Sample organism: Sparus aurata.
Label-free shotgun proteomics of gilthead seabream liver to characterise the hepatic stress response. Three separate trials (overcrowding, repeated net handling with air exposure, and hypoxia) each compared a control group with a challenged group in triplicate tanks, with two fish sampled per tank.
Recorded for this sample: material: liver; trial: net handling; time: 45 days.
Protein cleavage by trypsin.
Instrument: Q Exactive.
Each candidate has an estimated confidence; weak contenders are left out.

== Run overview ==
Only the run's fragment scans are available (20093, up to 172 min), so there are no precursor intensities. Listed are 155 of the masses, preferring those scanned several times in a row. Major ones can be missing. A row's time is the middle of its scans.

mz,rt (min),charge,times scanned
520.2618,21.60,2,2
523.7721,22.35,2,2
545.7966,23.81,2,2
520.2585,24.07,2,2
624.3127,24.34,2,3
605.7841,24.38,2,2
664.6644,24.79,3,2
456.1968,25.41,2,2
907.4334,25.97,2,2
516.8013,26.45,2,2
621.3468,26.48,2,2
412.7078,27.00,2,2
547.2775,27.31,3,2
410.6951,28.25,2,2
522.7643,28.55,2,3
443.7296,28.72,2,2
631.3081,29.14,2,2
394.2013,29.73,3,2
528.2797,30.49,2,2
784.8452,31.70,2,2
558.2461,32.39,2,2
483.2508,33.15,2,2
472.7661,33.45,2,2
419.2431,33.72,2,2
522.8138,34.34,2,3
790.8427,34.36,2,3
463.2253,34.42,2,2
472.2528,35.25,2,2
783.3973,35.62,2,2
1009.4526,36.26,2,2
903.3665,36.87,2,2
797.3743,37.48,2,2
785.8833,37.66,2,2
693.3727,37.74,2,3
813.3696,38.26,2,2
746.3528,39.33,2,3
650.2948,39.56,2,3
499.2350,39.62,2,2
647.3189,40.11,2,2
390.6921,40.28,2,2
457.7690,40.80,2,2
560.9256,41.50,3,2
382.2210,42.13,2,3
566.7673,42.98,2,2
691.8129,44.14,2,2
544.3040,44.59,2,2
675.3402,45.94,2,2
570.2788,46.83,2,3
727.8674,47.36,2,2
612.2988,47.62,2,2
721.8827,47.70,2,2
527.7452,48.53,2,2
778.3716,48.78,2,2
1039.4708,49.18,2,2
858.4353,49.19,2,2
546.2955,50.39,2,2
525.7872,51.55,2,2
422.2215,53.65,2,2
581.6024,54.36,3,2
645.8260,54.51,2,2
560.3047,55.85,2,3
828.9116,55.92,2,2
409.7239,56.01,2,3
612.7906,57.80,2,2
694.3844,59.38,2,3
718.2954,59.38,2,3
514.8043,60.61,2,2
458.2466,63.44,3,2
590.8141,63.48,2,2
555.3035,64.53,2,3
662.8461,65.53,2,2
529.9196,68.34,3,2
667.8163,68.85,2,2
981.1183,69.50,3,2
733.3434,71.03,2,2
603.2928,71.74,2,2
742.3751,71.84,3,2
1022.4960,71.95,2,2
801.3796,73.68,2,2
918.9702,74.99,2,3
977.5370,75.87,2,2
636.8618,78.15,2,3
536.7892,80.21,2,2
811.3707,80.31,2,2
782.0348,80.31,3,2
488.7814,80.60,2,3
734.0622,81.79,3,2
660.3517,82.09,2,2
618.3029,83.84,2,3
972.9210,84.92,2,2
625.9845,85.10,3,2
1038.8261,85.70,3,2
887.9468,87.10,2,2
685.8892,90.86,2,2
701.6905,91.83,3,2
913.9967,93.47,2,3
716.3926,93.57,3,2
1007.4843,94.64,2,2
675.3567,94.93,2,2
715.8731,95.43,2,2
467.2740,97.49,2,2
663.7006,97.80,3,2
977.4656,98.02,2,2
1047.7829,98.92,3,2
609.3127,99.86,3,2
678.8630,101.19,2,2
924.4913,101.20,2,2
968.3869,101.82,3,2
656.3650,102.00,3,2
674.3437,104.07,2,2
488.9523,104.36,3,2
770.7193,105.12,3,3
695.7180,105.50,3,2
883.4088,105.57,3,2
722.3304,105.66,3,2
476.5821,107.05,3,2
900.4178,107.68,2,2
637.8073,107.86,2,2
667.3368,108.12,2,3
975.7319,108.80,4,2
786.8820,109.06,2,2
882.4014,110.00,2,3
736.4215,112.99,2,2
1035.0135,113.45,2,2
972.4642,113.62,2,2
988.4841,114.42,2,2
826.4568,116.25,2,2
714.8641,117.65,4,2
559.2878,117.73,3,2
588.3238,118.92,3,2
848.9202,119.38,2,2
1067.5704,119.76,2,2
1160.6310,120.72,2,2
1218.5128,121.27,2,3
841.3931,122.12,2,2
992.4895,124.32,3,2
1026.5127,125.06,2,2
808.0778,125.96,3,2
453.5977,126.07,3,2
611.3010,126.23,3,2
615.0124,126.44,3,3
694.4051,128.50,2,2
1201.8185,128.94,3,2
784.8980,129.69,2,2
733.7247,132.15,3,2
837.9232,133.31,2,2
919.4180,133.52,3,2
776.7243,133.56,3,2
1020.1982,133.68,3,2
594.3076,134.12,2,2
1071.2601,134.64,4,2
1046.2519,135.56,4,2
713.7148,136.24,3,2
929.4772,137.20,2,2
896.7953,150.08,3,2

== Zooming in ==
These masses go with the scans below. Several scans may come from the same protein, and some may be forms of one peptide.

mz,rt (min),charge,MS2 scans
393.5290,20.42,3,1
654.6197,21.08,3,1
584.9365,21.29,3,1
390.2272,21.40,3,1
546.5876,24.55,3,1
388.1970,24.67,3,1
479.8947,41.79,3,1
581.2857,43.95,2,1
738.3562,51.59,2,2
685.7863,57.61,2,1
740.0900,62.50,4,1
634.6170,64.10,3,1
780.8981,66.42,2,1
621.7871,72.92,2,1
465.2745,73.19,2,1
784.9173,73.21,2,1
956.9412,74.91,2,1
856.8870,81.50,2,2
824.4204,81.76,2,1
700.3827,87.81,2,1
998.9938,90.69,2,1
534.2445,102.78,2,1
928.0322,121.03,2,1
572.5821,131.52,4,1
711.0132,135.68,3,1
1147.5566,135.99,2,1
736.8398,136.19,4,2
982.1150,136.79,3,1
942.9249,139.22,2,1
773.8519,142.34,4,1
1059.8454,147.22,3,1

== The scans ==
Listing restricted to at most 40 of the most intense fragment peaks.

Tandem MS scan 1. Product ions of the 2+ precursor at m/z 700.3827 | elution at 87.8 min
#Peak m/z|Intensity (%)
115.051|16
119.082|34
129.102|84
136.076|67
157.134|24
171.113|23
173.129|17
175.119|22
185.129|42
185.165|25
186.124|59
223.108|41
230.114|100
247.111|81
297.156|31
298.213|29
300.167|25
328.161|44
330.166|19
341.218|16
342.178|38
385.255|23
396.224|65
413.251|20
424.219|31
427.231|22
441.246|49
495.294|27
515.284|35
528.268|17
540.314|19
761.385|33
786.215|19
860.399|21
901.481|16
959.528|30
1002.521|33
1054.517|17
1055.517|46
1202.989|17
Explained peaks:
- y2 +PM, 247.111
- y7, 761.385
- y9 +VV, 959.528
- b2 +LG, 171.113
- b4 +GN, 342.178
- b5 +V, 441.246
- b6 +V, 540.314
- b5-NH3, 424.219
- a5, 413.251
- internal VVV, 298.213
- internal GGNV, 328.161
- internal SLE, 330.166
Interpretation: LGGNVVVSLEGKPM, probability 0.90
Source protein: Cofilin 2 (muscle) (CFL2, A0A671YIH5)

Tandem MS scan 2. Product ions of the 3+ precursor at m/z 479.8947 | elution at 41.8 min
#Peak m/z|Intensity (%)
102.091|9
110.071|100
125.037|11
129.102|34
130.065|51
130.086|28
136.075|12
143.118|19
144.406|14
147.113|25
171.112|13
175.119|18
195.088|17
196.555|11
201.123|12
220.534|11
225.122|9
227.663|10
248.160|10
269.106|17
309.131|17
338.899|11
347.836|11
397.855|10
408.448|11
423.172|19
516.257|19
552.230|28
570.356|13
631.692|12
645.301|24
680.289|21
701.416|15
Explained peaks:
- y1 +K, 147.113
- y2 +T, 248.160
- y4 +MH, 516.257
- y5 +E, 645.301
- b2 +HG, 195.088
- b3 +N, 309.131
- b5 +WG, 552.230
- b7 +AG, 680.289
- y1-H2O, 129.102
- y1-NH3, 130.086
- internal GL-CO, 143.118
- internal GL, 171.112
- internal MH, 269.106
- immonium H, 110.071
Interpretation: HGNWGAGLEMHTK, probability 0.99
Source protein: a variant or close relative of Betaine homocysteine methyltransferase (BHMT, Q1KMD2)

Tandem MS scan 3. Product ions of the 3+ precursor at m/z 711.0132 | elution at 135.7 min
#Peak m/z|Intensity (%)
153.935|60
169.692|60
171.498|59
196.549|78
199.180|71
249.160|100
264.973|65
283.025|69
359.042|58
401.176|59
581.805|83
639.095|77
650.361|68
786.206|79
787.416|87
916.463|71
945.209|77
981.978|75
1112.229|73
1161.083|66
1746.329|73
Explained peaks:
- y6, 650.361
- y7 +H, 787.416
- y8 +E, 916.463
- y10++ +FV, 581.805
- a2, 249.160
Interpretation: LYGEQSYQFVEHFLGGTR, probability 0.60
Source protein: Leukocyte elastase inhibitor (LOC115569725, A0A671Z3L5), if the peptide is right

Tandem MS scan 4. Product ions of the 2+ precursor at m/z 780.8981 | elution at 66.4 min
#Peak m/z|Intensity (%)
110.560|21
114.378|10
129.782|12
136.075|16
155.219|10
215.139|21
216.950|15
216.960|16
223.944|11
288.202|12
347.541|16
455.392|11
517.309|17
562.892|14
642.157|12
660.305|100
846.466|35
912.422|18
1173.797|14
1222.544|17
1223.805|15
Explained peaks:
- y2 +LR, 288.202
- y4 +TQ, 517.309
- y7 +SEL, 846.466
- a2, 215.139
Interpretation: ELNETQSELTQLR, probability 0.90
Source protein: Cingulin (cgn, A0A671X587)

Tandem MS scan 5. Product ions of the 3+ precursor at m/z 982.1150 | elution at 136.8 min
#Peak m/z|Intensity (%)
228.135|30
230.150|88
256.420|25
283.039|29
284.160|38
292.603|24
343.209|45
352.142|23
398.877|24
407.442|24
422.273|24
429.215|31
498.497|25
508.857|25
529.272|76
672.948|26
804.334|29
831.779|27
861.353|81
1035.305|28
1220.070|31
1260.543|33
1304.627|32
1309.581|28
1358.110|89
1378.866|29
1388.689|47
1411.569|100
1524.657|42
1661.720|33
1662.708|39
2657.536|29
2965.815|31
Explained peaks:
- y3 +PAR, 343.209
- y5 +GE, 529.272
- y7 +C[+57.0215]D, 804.334
- y8 +G, 861.353
- y12, 1411.569
- y13 +L, 1524.657
- y14 +H, 1661.720
- y22++, 1309.581
- y23++ +P, 1358.110
- b2 +TK, 230.150
- internal PVS, 284.160
Interpretation: TKPVSYLFDMTHLSNYWGC[+57.0215]DGEPAR, probability 0.90
Source protein: Alanine--glyoxylate aminotransferase (AGXT, A0A671UVS9)

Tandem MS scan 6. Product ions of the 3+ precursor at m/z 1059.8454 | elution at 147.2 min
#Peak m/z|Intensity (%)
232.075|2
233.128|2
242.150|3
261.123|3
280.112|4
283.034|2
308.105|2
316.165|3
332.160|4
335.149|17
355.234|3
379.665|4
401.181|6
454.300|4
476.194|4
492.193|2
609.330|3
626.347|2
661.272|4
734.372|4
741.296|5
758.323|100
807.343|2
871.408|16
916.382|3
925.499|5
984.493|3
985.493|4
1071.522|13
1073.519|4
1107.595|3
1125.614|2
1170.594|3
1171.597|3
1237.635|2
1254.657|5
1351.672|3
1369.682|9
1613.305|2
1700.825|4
Explained peaks:
- y2 +C[+57.0215]R, 335.149
- y5 +PND, 661.272
- y6 +P, 758.323
- y6++, 379.665
- y7 +L, 871.408
- y8 +L, 984.493
- y9 +S, 1071.522
- y10 +V, 1170.594
- b2 +QI, 242.150
- b3 +L, 355.234
- b4 +V, 454.300
- b6 +GD, 626.347
- b9 +IGE, 925.499
- b11 +TV, 1125.614
- b12 +E, 1254.657
- b13 +D, 1369.682
- b16 +PYA, 1700.825
- y6-NH3, 741.296
- b6-NH3, 609.330
- b11-H2O, 1107.595
- b12-NH3, 1237.635
- b13-H2O, 1351.672
- internal AC[+57.0215], 232.075
- internal PY-CO, 233.128
- internal PY, 261.123
- internal C[+57.0215]F-CO, 280.112
- internal C[+57.0215]F, 308.105
- internal PYA, 332.160
- internal PYAC[+57.0215], 492.193
- y10 iso1, 1171.597
Interpretation: QILVGDIGETVEDPYAC[+57.0215]FVSLLPPNDC[+57.0215]R, probability 0.99
Source protein: Cofilin 2 (muscle) (CFL2, A0A671YIH5)

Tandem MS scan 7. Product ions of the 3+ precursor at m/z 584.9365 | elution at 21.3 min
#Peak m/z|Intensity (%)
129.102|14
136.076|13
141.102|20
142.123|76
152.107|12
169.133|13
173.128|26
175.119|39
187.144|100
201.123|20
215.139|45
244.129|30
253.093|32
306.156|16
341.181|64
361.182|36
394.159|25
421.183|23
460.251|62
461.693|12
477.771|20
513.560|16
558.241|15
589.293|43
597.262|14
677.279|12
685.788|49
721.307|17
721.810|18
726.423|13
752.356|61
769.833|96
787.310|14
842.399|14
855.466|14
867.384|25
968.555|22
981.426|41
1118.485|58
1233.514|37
Explained peaks:
- y1 +R, 175.119
- y3 +GE, 361.182
- y4 +V, 460.251
- y5 +E, 589.293
- y6 +Y, 752.356
- y7 +D, 867.384
- y8 +N, 981.426
- y9 +H, 1118.485
- y10 +D, 1233.514
- y11++ +H, 685.788
- y12++ +A, 721.307
- y13++ +P, 769.833
- y13+++, 513.560
- b2 +IT, 215.139
- y11-NH3++, 677.279
- a2, 187.144
- internal HD, 253.093
- internal PAH, 306.156
- internal PAHD, 421.183
- internal PAHDH, 558.241
- immonium Y, 136.076
- y12++ iso1, 721.810
Interpretation: ITPAHDHNDYEVGER, probability 0.99
Source protein: Valine--tRNA ligase (VARS1, A0A671YKS2)

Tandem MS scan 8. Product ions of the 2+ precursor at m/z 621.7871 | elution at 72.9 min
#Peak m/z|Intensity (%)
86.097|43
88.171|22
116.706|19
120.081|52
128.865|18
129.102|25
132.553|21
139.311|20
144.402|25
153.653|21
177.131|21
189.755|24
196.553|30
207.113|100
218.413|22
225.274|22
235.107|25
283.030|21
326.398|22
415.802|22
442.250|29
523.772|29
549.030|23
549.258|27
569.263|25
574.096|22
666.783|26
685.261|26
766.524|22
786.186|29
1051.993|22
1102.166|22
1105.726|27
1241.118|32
Explained peaks:
- y5, 549.258
- b2 +YA, 235.107
- y1-H2O, 129.102
- a2, 207.113
Interpretation: YAAMKEGSEEK, probability 0.60
Source protein: Corrinoid adenosyltransferase MMAB (MMAB, A0A671YBT9), if the peptide is right

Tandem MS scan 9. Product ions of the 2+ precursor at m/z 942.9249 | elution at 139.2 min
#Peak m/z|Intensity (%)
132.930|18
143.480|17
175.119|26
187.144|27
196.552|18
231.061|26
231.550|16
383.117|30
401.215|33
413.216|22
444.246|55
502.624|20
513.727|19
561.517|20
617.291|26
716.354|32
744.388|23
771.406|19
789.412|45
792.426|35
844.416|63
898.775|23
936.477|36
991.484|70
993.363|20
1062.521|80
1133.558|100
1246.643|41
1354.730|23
Explained peaks:
- y1 +R, 175.119
- y3 +PE, 401.215
- y5 +SE, 617.291
- y6 +V, 716.354
- y8 +GA, 844.416
- y9 +F, 991.484
- y10 +A, 1062.521
- y11 +A, 1133.558
- y12 +L, 1246.643
- b2 +DD, 231.061
Interpretation: DDC[+57.0215]TFLAAFGAVSEPER, probability 0.99
Source protein: Endoplasmic reticulum protein 44 (ERP44, A0A671UG09)

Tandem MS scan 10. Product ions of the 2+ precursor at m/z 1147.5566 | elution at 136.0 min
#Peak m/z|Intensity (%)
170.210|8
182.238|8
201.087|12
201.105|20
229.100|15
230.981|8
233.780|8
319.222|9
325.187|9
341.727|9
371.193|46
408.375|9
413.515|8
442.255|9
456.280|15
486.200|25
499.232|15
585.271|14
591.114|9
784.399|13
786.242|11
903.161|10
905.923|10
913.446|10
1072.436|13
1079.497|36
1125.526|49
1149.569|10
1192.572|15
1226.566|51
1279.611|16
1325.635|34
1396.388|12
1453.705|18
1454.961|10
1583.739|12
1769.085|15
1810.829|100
Explained peaks:
- y6, 784.399
- y7 +E, 913.446
- y9 +PD, 1125.526
- y10 +T, 1226.566
- y11 +V, 1325.635
- y12 +Q, 1453.705
- y15 +PME, 1810.829
- y15++, 905.923
- b2 +AE, 201.087
- b4 +LG, 371.193
- internal PM-CO, 201.105
- internal PM, 229.100
- internal PMEQ, 486.200
- internal PMEQV, 585.271
Interpretation: AELGIPMEQVTPDEMTYLTR, probability 0.90
Source protein: isopentenyl-diphosphate Delta-isomerase (IDI1, A0A671Z182)

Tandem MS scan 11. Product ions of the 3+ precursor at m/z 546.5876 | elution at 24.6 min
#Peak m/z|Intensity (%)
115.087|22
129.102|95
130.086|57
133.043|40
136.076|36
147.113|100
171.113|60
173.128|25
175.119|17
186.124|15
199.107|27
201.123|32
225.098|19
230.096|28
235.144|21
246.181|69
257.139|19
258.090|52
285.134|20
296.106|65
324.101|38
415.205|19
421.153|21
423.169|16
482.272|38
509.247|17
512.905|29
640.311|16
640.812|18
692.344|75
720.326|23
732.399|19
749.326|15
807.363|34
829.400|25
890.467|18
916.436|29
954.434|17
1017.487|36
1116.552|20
Explained peaks:
- y1 +K, 147.113
- y2 +V, 246.181
- y6, 692.344
- y7 +H, 829.400
- y7++, 415.205
- y8 +S, 916.436
- y9 +T, 1017.487
- y9++, 509.247
- y10 +V, 1116.552
- y11++ +Y, 640.311
- y12++ +C[+57.0215], 720.326
- y13+++ +P, 512.905
- b2 +TP, 199.107
- y1-H2O, 129.102
- y1-NH3, 130.086
- a2, 171.113
- internal VT-CO, 173.128
- internal VT, 201.123
- internal SH, 225.098
- internal PC[+57.0215]-CO, 230.096
- internal PC[+57.0215], 258.090
- internal C[+57.0215]Y-CO, 296.106
- internal C[+57.0215]Y, 324.101
- internal PC[+57.0215]Y, 421.153
- internal C[+57.0215]YV, 423.169
- immonium C(cam), 133.043
- immonium Y, 136.076
- y11++ iso1, 640.812
Interpretation: TPC[+57.0215]YVTSHSETEVK, probability 0.99
Source protein: a variant or close relative of Betaine--homocysteine S-methyltransferase 1-like (LOC115582329, A0A671UZA2)

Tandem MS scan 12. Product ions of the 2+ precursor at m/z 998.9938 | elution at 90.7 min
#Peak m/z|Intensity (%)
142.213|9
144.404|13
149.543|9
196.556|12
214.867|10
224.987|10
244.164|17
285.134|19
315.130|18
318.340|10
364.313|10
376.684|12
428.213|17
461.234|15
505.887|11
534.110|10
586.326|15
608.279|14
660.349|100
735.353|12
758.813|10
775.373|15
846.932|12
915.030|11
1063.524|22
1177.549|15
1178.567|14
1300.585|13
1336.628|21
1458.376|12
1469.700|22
Explained peaks:
- y6, 660.349
- y7 +D, 775.373
- y13, 1469.700
- y13++, 735.353
- b4, 315.130
- b5 +I, 428.213
- b13, 1336.628
Interpretation: AGADIVGINC[+57.0215]HLDPMTGVR selected as M+1, probability 0.90
Source protein: Betaine--homocysteine S-methyltransferase 1-like (LOC115582329, A0A671UZA2)

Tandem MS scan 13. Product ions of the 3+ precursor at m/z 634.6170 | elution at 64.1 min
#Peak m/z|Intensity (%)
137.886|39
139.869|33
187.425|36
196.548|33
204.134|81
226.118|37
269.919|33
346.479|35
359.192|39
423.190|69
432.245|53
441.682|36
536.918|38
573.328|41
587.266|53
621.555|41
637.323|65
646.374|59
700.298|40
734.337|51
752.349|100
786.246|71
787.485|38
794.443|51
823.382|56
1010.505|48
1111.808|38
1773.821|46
Explained peaks:
- y3 +M[+15.9949]EK, 423.190
- y5 +TL, 637.323
- y6 +D, 752.349
- y7 +A, 823.382
- b5, 587.266
- b6 +F, 734.337
- y3-CH4SO, 359.192
- b2-H2O, 226.118
Interpretation: DKVDEFSGSNADTLM[+15.9949]EK, probability 0.90
Source protein: Thioredoxin (txnb, A0A671UH17)

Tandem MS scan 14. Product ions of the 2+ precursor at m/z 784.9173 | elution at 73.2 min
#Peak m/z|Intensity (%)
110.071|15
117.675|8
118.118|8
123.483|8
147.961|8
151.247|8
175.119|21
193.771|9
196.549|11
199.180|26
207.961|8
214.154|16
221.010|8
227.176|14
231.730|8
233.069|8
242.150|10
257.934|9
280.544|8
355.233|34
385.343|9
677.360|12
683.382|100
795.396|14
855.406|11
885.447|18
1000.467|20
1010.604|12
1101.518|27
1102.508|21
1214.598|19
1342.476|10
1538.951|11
Explained peaks:
- y1 +R, 175.119
- y6, 683.382
- y8 +SD, 885.447
- y9 +D, 1000.467
- y10 +T, 1101.518
- y11 +L, 1214.598
- b2 +LL, 227.176
- b3 +Q, 355.233
- a2, 199.180
- internal LQ-CO, 214.154
- internal LQ, 242.150
Interpretation: LLQLTDSDPNPTVR, probability 0.99
Source protein: Hsp70-binding protein 1 (HSPBP1, A0A671VRU3)

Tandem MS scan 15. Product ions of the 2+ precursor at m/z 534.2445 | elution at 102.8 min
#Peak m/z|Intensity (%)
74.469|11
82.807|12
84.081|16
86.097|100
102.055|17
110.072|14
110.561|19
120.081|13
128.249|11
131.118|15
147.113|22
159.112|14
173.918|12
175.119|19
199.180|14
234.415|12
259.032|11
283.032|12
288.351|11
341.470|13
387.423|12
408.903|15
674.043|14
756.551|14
Explained peaks: none
Interpretation: no reliable match

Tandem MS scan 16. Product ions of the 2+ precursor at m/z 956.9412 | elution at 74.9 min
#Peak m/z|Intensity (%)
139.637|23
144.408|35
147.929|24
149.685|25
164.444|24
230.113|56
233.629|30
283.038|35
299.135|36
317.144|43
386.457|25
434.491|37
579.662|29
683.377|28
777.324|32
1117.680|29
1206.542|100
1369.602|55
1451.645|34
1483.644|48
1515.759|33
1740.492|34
Explained peaks:
- y10, 1206.542
- y11 +Y, 1369.602
- y12 +N, 1483.644
- b2 +TQ, 230.113
- b3 +S, 317.144
- b3-H2O, 299.135
Interpretation: TQSLNYGC[+57.0215]IVENEETR, probability 0.90
Source protein: GDP-mannose pyrophosphorylase Aa (GMPPA, A0A671XKA4)

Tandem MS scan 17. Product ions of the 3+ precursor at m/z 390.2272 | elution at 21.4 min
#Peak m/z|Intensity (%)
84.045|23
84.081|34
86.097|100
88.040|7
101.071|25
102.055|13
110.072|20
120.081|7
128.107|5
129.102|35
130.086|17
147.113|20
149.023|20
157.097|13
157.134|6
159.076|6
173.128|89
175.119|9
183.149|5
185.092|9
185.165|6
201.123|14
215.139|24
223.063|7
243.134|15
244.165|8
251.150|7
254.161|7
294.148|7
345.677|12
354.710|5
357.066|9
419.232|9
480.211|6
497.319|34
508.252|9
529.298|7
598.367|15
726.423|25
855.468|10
Explained peaks:
- y1 +K, 147.113
- y2 +P, 244.165
- y4 +PR, 497.319
- y5 +T, 598.367
- y6 +Q, 726.423
- y7 +E, 855.468
- b2 +TV, 201.123
- y1-H2O, 129.102
- y1-NH3, 130.086
- y6-H2O++, 354.710
- y7-H2O++, 419.232
- a2, 173.128
- internal LE-CO, 215.139
- internal LE, 243.134
- internal PR, 254.161
- immonium E-H2O, 84.045
- immonium K-NH3, 84.081
- immonium L/I, 86.097
- immonium Q, 101.071
- immonium E, 102.055
Interpretation: TVLEQTPRPK, probability 0.99
Source protein: Carnitine O-acetyltransferase (CRAT, A0A671VCC0)

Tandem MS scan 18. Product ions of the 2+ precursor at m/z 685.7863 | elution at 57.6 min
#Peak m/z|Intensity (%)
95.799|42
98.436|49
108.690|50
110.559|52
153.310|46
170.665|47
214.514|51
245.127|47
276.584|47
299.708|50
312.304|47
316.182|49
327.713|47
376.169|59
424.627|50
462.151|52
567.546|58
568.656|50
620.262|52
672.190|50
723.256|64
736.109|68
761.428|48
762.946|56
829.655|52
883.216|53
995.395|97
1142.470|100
Explained peaks:
- y5, 620.262
- y10, 995.395
- y11 +F, 1142.470
- b3 +MPF, 376.169
Interpretation: MPFGSGSSMC[+57.0215]PGR, probability 0.90
Source protein: Cytochrome P450, family 7, subfamily B, polypeptide 1 (LOC115572702, A0A671TYR5)

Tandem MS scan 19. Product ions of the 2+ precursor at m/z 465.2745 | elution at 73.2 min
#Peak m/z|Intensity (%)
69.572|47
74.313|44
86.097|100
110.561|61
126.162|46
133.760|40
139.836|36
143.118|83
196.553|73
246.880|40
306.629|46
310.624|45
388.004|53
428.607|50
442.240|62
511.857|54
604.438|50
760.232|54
Explained peaks:
- b4, 442.240
- immonium L/I, 86.097
Interpretation: EGRVLVEK, probability 0.60
Source protein: Coiled-coil domain-containing protein 181 (ccdc181, A0A671YYT5), if the peptide is right

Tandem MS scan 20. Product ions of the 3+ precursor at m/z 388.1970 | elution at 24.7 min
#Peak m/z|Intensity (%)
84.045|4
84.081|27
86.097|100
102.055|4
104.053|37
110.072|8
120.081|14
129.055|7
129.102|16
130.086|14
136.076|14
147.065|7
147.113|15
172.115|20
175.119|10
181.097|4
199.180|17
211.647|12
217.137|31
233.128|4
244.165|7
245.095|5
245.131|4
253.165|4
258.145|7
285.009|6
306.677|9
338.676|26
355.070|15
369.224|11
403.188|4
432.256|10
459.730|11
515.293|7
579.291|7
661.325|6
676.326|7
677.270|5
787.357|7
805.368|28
Explained peaks:
- y1 +K, 147.113
- y5, 676.326
- y6 +E, 805.368
- y6++, 403.188
- y7++ +I, 459.730
- b2 +ML, 245.131
- y1-H2O, 129.102
- y1-NH3, 130.086
- y2-H2O, 258.145
- y6-H2O, 787.357
- a2, 217.137
- immonium E-H2O, 84.045
- immonium K-NH3, 84.081
- immonium L/I, 86.097
- immonium E, 102.055
- immonium M, 104.053
Interpretation: MLIEDREEK, probability 0.99
Source protein: Inter-alpha-trypsin inhibitor heavy chain H3 (ITIH3, A0A671VC43)

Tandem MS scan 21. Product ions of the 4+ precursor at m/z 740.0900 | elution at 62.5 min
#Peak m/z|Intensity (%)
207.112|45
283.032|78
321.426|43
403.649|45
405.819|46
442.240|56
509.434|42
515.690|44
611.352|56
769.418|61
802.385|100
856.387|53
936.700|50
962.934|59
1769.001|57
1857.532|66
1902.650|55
Explained peaks:
- y7, 802.385
- y16++, 856.387
- b7, 611.352
- b9 +AS, 769.418
Interpretation: TGGKPVAASM[+15.9949]C[+57.0215]IGPEGDMHGVSPAEC[+57.0215]AVR, probability 0.50 / TGGKPVAASMC[+57.0215]IGPEGDM[+15.9949]HGVSPAEC[+57.0215]AVR, probability 0.10
Source protein: Betaine homocysteine methyltransferase (BHMT, Q1KMD2), if the peptide is right

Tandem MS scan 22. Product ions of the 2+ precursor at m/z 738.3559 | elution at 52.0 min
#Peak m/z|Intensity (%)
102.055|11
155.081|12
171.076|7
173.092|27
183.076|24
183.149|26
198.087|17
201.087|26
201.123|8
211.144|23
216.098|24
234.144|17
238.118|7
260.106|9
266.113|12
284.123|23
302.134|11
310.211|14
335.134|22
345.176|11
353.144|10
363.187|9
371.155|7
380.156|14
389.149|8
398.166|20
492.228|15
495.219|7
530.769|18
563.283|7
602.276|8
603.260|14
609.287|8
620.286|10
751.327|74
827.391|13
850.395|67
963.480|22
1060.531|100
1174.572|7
Explained peaks:
- y2 +SK, 234.144
- y3 +E, 363.187
- y4 +E, 492.228
- y5 +Q, 620.286
- y6 +M, 751.327
- y7 +V, 850.395
- y8 +L, 963.480
- y9 +P, 1060.531
- y9++, 530.769
- y10 +N, 1174.572
- b2 +EA, 201.087
- b3 +T, 302.134
- y3-H2O, 345.176
- y5-H2O, 602.276
- y5-NH3, 603.260
- b2-H2O, 183.076
- b3-H2O, 284.123
- b4-H2O, 398.166
- b5-H2O, 495.219
- b6-NH3, 609.287
- a1, 102.055
- a2, 173.092
- internal PL-CO, 183.149
- internal TN-H2O, 198.087
- internal PL, 211.144
- internal TN, 216.098
- internal MQ, 260.106
- internal PLV, 310.211
- internal MQE, 389.149
Interpretation: EATNPLVMQEESK, probability 0.99
Source protein: Protein disulfide-isomerase (PDIA3, A0A671XUZ4)

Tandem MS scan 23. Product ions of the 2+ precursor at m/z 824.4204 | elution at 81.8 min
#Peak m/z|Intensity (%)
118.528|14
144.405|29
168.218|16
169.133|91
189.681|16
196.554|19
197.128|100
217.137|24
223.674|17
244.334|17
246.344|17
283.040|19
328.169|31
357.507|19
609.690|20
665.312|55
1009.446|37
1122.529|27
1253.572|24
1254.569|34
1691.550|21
Explained peaks:
- y5, 665.312
- y8 +DQT, 1009.446
- y9 +I, 1122.529
- y10 +M, 1253.572
- internal PVM, 328.169
- y10 iso1, 1254.569
Interpretation: VVPVMIDQTPEEYK, probability 0.90
Source protein: folate gamma-glutamyl hydrolase (GGH, A0A671XSR7)

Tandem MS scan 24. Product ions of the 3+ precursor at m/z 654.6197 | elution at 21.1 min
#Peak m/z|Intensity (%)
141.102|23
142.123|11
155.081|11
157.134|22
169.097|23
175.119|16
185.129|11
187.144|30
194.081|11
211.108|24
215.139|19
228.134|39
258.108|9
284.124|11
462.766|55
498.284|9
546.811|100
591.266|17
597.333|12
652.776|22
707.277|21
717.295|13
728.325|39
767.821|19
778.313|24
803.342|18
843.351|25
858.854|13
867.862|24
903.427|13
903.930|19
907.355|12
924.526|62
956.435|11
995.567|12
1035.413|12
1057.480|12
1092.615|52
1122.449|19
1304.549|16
Explained peaks:
- y1 +R, 175.119
- y4 +C[+57.0215]QQ, 591.266
- y5 +H, 728.325
- y6 +D, 843.351
- y7 +L, 956.435
- y8 +T, 1057.480
- y10 +SC[+57.0215], 1304.549
- y10++, 652.776
- y11++ +E, 717.295
- y12++ +T, 767.821
- y13++ +A, 803.342
- y14++ +E, 867.862
- b2 +VQ, 228.134
- y14-H2O++, 858.854
- b2-NH3, 211.108
Interpretation: VQEATESC[+57.0215]TLDHC[+57.0215]QQR, probability 0.99
Source protein: Methionine adenosyltransferase 2 subunit beta (MAT2B, A0A671TSU7)

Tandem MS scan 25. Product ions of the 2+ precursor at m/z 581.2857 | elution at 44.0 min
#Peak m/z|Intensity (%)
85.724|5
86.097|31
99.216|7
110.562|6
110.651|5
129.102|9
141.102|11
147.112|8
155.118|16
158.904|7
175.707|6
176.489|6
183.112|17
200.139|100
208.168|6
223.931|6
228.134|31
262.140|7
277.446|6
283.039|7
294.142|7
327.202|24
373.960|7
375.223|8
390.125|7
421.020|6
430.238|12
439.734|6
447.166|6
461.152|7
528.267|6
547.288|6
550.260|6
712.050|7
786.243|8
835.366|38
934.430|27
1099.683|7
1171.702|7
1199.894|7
Explained peaks:
- y1 +K, 147.112
- y2 +D, 262.140
- y3 +I, 375.223
- y7, 835.366
- y8 +V, 934.430
- b2 +NL, 228.134
- b3 +V, 327.202
- y1-H2O, 129.102
- a2, 200.139
- internal SEED, 461.152
- immonium L/I, 86.097
Interpretation: NLVSEEDIDK, probability 0.99
Source protein: Phytanoyl-CoA dioxygenase, peroxisomal (PHYH, A0A671XLR8)

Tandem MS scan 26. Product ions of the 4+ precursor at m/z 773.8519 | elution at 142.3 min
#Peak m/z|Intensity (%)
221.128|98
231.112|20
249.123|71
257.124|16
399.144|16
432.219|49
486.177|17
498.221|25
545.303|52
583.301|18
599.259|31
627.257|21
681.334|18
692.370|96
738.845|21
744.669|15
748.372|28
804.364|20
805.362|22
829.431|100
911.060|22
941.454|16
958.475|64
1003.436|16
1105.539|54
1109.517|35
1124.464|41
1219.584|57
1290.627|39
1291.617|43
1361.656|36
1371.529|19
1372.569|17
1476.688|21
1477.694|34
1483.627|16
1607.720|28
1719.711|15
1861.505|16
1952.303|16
Explained peaks:
- y3 +QER, 432.219
- y4 +L, 545.303
- y5 +F, 692.370
- y6 +H, 829.431
- y7 +E, 958.475
- y8 +F, 1105.539
- y9 +N, 1219.584
- y10 +A, 1290.627
- y11 +A, 1361.656
- y11++, 681.334
- y12 +D, 1476.688
- y12++, 738.845
- y13 +M, 1607.720
- y13++, 804.364
- y19++, 1109.517
- y23+++, 911.060
- b2 +FT, 249.123
- b12, 1372.569
- y7-NH3, 941.454
- b2-H2O, 231.112
- a2, 221.128
- internal AAN, 257.124
- internal C[+57.0215]TH, 399.144
- internal PVEDG, 498.221
- y12 iso1, 1477.694
Interpretation: FTLDC[+57.0215]THPVEDGIMDAANFEHFLQER, probability 0.99
Source protein: Large ribosomal subunit protein eL22 (A0A671VHW6)

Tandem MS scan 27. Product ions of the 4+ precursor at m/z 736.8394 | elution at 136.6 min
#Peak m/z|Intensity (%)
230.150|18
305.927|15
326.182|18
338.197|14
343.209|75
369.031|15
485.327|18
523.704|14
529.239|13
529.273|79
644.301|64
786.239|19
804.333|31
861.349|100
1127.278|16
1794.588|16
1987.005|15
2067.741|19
Same neutral mass as scan 5, in a different charge state and at about the same time. Shared peaks include that scan's b2, y3, y5, y7 and y8.
Explained peaks:
- y3 +PAR, 343.209
- y5 +GE, 529.273
- y6 +D, 644.301
- y7 +C[+57.0215], 804.333
- y8 +G, 861.349
- b2 +TK, 230.150
- y3-NH3, 326.182
Interpretation: TKPVSYLFDMTHLSNYWGC[+57.0215]DGEPAR, probability 0.90
Source protein: Alanine--glyoxylate aminotransferase (AGXT, A0A671UVS9)

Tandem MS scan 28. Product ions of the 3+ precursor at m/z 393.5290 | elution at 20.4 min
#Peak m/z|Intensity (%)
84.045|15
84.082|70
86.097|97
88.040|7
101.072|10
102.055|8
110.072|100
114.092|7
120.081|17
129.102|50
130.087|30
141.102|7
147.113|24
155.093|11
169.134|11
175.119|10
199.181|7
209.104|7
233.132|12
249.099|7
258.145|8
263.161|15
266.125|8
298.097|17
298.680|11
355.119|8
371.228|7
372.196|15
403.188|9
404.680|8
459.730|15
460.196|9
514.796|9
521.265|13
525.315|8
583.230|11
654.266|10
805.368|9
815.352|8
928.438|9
Explained peaks:
- y1 +K, 147.113
- y4 +HQL, 525.315
- y4++, 263.161
- y5++ +A, 298.680
- y9++, 521.265
- b2 +HC[+57.0215], 298.097
- b3 +G, 355.119
- b5 +LD, 583.230
- b6 +A, 654.266
- b8++ +HQ, 460.196
- y1-H2O, 129.102
- y1-NH3, 130.087
- y3-NH3, 371.228
- internal AH, 209.104
- internal HQ, 266.125
- immonium Q-NH3, 84.045
- immonium K-NH3, 84.082
- immonium L/I, 86.097
- immonium D, 88.040
- immonium Q, 101.072
- immonium H, 110.072
Interpretation: HC[+57.0215]GLDAHQLK, probability 0.90

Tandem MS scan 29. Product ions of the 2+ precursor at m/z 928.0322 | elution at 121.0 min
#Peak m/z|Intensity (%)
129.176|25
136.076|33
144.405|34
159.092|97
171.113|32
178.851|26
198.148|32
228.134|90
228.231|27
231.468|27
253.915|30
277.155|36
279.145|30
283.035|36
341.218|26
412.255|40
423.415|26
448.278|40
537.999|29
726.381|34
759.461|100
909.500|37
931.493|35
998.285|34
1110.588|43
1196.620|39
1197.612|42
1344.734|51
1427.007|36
Explained peaks:
- y4, 448.278
- y7 +PTI, 759.461
- y13, 1344.734
- b2 +LN, 228.134
- b3 +L, 341.218
- b4 +A, 412.255
Interpretation: LNLAVADANTLPTISITK, probability 0.90
Source protein: 3'-phosphoadenosine 5'-phosphosulfate synthase 2a (PAPSS2, A0A671WQR6)

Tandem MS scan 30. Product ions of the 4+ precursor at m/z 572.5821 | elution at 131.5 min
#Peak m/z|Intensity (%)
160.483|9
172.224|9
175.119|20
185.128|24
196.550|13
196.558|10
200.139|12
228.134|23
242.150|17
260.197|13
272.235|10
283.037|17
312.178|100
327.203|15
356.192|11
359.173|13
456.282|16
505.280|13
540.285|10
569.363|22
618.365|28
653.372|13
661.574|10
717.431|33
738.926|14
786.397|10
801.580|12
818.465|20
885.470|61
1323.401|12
Explained peaks:
- y1 +R, 175.119
- y2 +H, 312.178
- y4 +ID, 540.285
- y5 +I, 653.372
- y13++, 738.926
- b2 +LA, 185.128
- internal GGI, 228.134
- internal LQN, 356.192
Interpretation: LALQNIASMVRPGGILIIDHR, probability 0.90
Source protein: Glycine N-methyltransferase (GNMT, A0A671WPK4)

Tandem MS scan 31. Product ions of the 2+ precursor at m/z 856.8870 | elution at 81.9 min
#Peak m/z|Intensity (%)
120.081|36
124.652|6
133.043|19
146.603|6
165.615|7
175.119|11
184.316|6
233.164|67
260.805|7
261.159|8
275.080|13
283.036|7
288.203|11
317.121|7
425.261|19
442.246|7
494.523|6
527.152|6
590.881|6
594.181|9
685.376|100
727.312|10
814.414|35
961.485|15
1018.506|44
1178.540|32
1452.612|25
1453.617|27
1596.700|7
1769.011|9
Explained peaks:
- y1 +R, 175.119
- y2 +I, 288.203
- y3 +H, 425.261
- y5 +PY, 685.376
- y6 +E, 814.414
- y7 +F, 961.485
- y8 +G, 1018.506
- y9 +C[+57.0215], 1178.540
- y12 +GGC[+57.0215], 1452.612
- b2 +FI, 261.159
- a2, 233.164
- internal GGC[+57.0215], 275.080
- immonium F, 120.081
- immonium C(cam), 133.043
- y12 iso1, 1453.617
Interpretation: FIGGC[+57.0215]C[+57.0215]GFEPYHIR, probability 0.99
Source protein: Betaine homocysteine methyltransferase (BHMT, Q1KMD2)

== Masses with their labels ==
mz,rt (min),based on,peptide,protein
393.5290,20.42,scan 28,HC[+57.0215]GLDAHQLK,-
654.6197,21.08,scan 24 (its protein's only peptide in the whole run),VQEATESC[+57.0215]TLDHC[+57.0215]QQR,MAT2B (rests on one peptide)
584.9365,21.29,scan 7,ITPAHDHNDYEVGER,VARS1
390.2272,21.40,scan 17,TVLEQTPRPK,CRAT
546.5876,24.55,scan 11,TPC[+57.0215]YVTSHSETEVK,a variant or close relative of Betaine--homocysteine S-methyltransferase 1-like (A0A671UZA2)
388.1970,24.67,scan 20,MLIEDREEK,ITIH3
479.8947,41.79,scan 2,HGNWGAGLEMHTK,a variant or close relative of BHMT
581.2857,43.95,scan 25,NLVSEEDIDK,PHYH
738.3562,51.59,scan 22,EATNPLVMQEESK,PDIA3
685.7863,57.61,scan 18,MPFGSGSSMC[+57.0215]PGR,"Cytochrome P450, family 7, subfamily B, polypeptide 1 (A0A671TYR5)"
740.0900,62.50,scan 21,TGGKPVAASM[+15.9949]C[+57.0215]IGPEGDMHGVSPAEC[+57.0215]AVR (only a guess),"BHMT, if the peptide is right"
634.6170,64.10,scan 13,DKVDEFSGSNADTLM[+15.9949]EK,txnb
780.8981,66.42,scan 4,ELNETQSELTQLR,cgn
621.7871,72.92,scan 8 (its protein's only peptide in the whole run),YAAMKEGSEEK (uncertain),"MMAB, if the peptide is right (rests on one peptide)"
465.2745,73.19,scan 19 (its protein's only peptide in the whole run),EGRVLVEK (uncertain),"ccdc181, if the peptide is right (rests on one peptide)"
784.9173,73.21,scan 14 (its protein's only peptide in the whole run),LLQLTDSDPNPTVR,HSPBP1 (rests on one peptide)
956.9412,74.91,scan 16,TQSLNYGC[+57.0215]IVENEETR,GMPPA
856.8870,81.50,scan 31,FIGGC[+57.0215]C[+57.0215]GFEPYHIR,BHMT
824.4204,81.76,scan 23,VVPVMIDQTPEEYK,GGH
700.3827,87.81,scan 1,LGGNVVVSLEGKPM,CFL2
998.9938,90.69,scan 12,AGADIVGINC[+57.0215]HLDPMTGVR selected as M+1,Betaine--homocysteine S-methyltransferase 1-like (A0A671UZA2)
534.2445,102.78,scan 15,unknown,-
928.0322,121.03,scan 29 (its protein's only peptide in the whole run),LNLAVADANTLPTISITK,PAPSS2 (rests on one peptide)
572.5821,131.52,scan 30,LALQNIASMVRPGGILIIDHR,GNMT
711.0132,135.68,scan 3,LYGEQSYQFVEHFLGGTR (uncertain),"Leukocyte elastase inhibitor (A0A671Z3L5), if the peptide is right"
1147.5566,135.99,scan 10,AELGIPMEQVTPDEMTYLTR,IDI1
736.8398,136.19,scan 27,TKPVSYLFDMTHLSNYWGC[+57.0215]DGEPAR,AGXT
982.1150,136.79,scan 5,TKPVSYLFDMTHLSNYWGC[+57.0215]DGEPAR,AGXT
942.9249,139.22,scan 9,DDC[+57.0215]TFLAAFGAVSEPER,ERP44
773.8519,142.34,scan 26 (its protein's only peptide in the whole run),FTLDC[+57.0215]THPVEDGIMDAANFEHFLQER,Large ribosomal subunit protein eL22 (A0A671VHW6) (rests on one peptide)
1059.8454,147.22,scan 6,QILVGDIGETVEDPYAC[+57.0215]FVSLLPPNDC[+57.0215]R,CFL2

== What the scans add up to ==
- Scans 1 and 6: 2 peptides of Cofilin 2 (muscle) (CFL2, A0A671YIH5). These scans cover residues 54-81 and 153-166 of its 166 residues.
- Scans 2 and 31: 2 peptides of Betaine homocysteine methyltransferase (BHMT, Q1KMD2) or of its close relatives. Scan 21 may belong here too.
- Scans 11 and 12: 2 peptides of Betaine--homocysteine S-methyltransferase 1-like (LOC115582329, A0A671UZA2) or of its close relatives.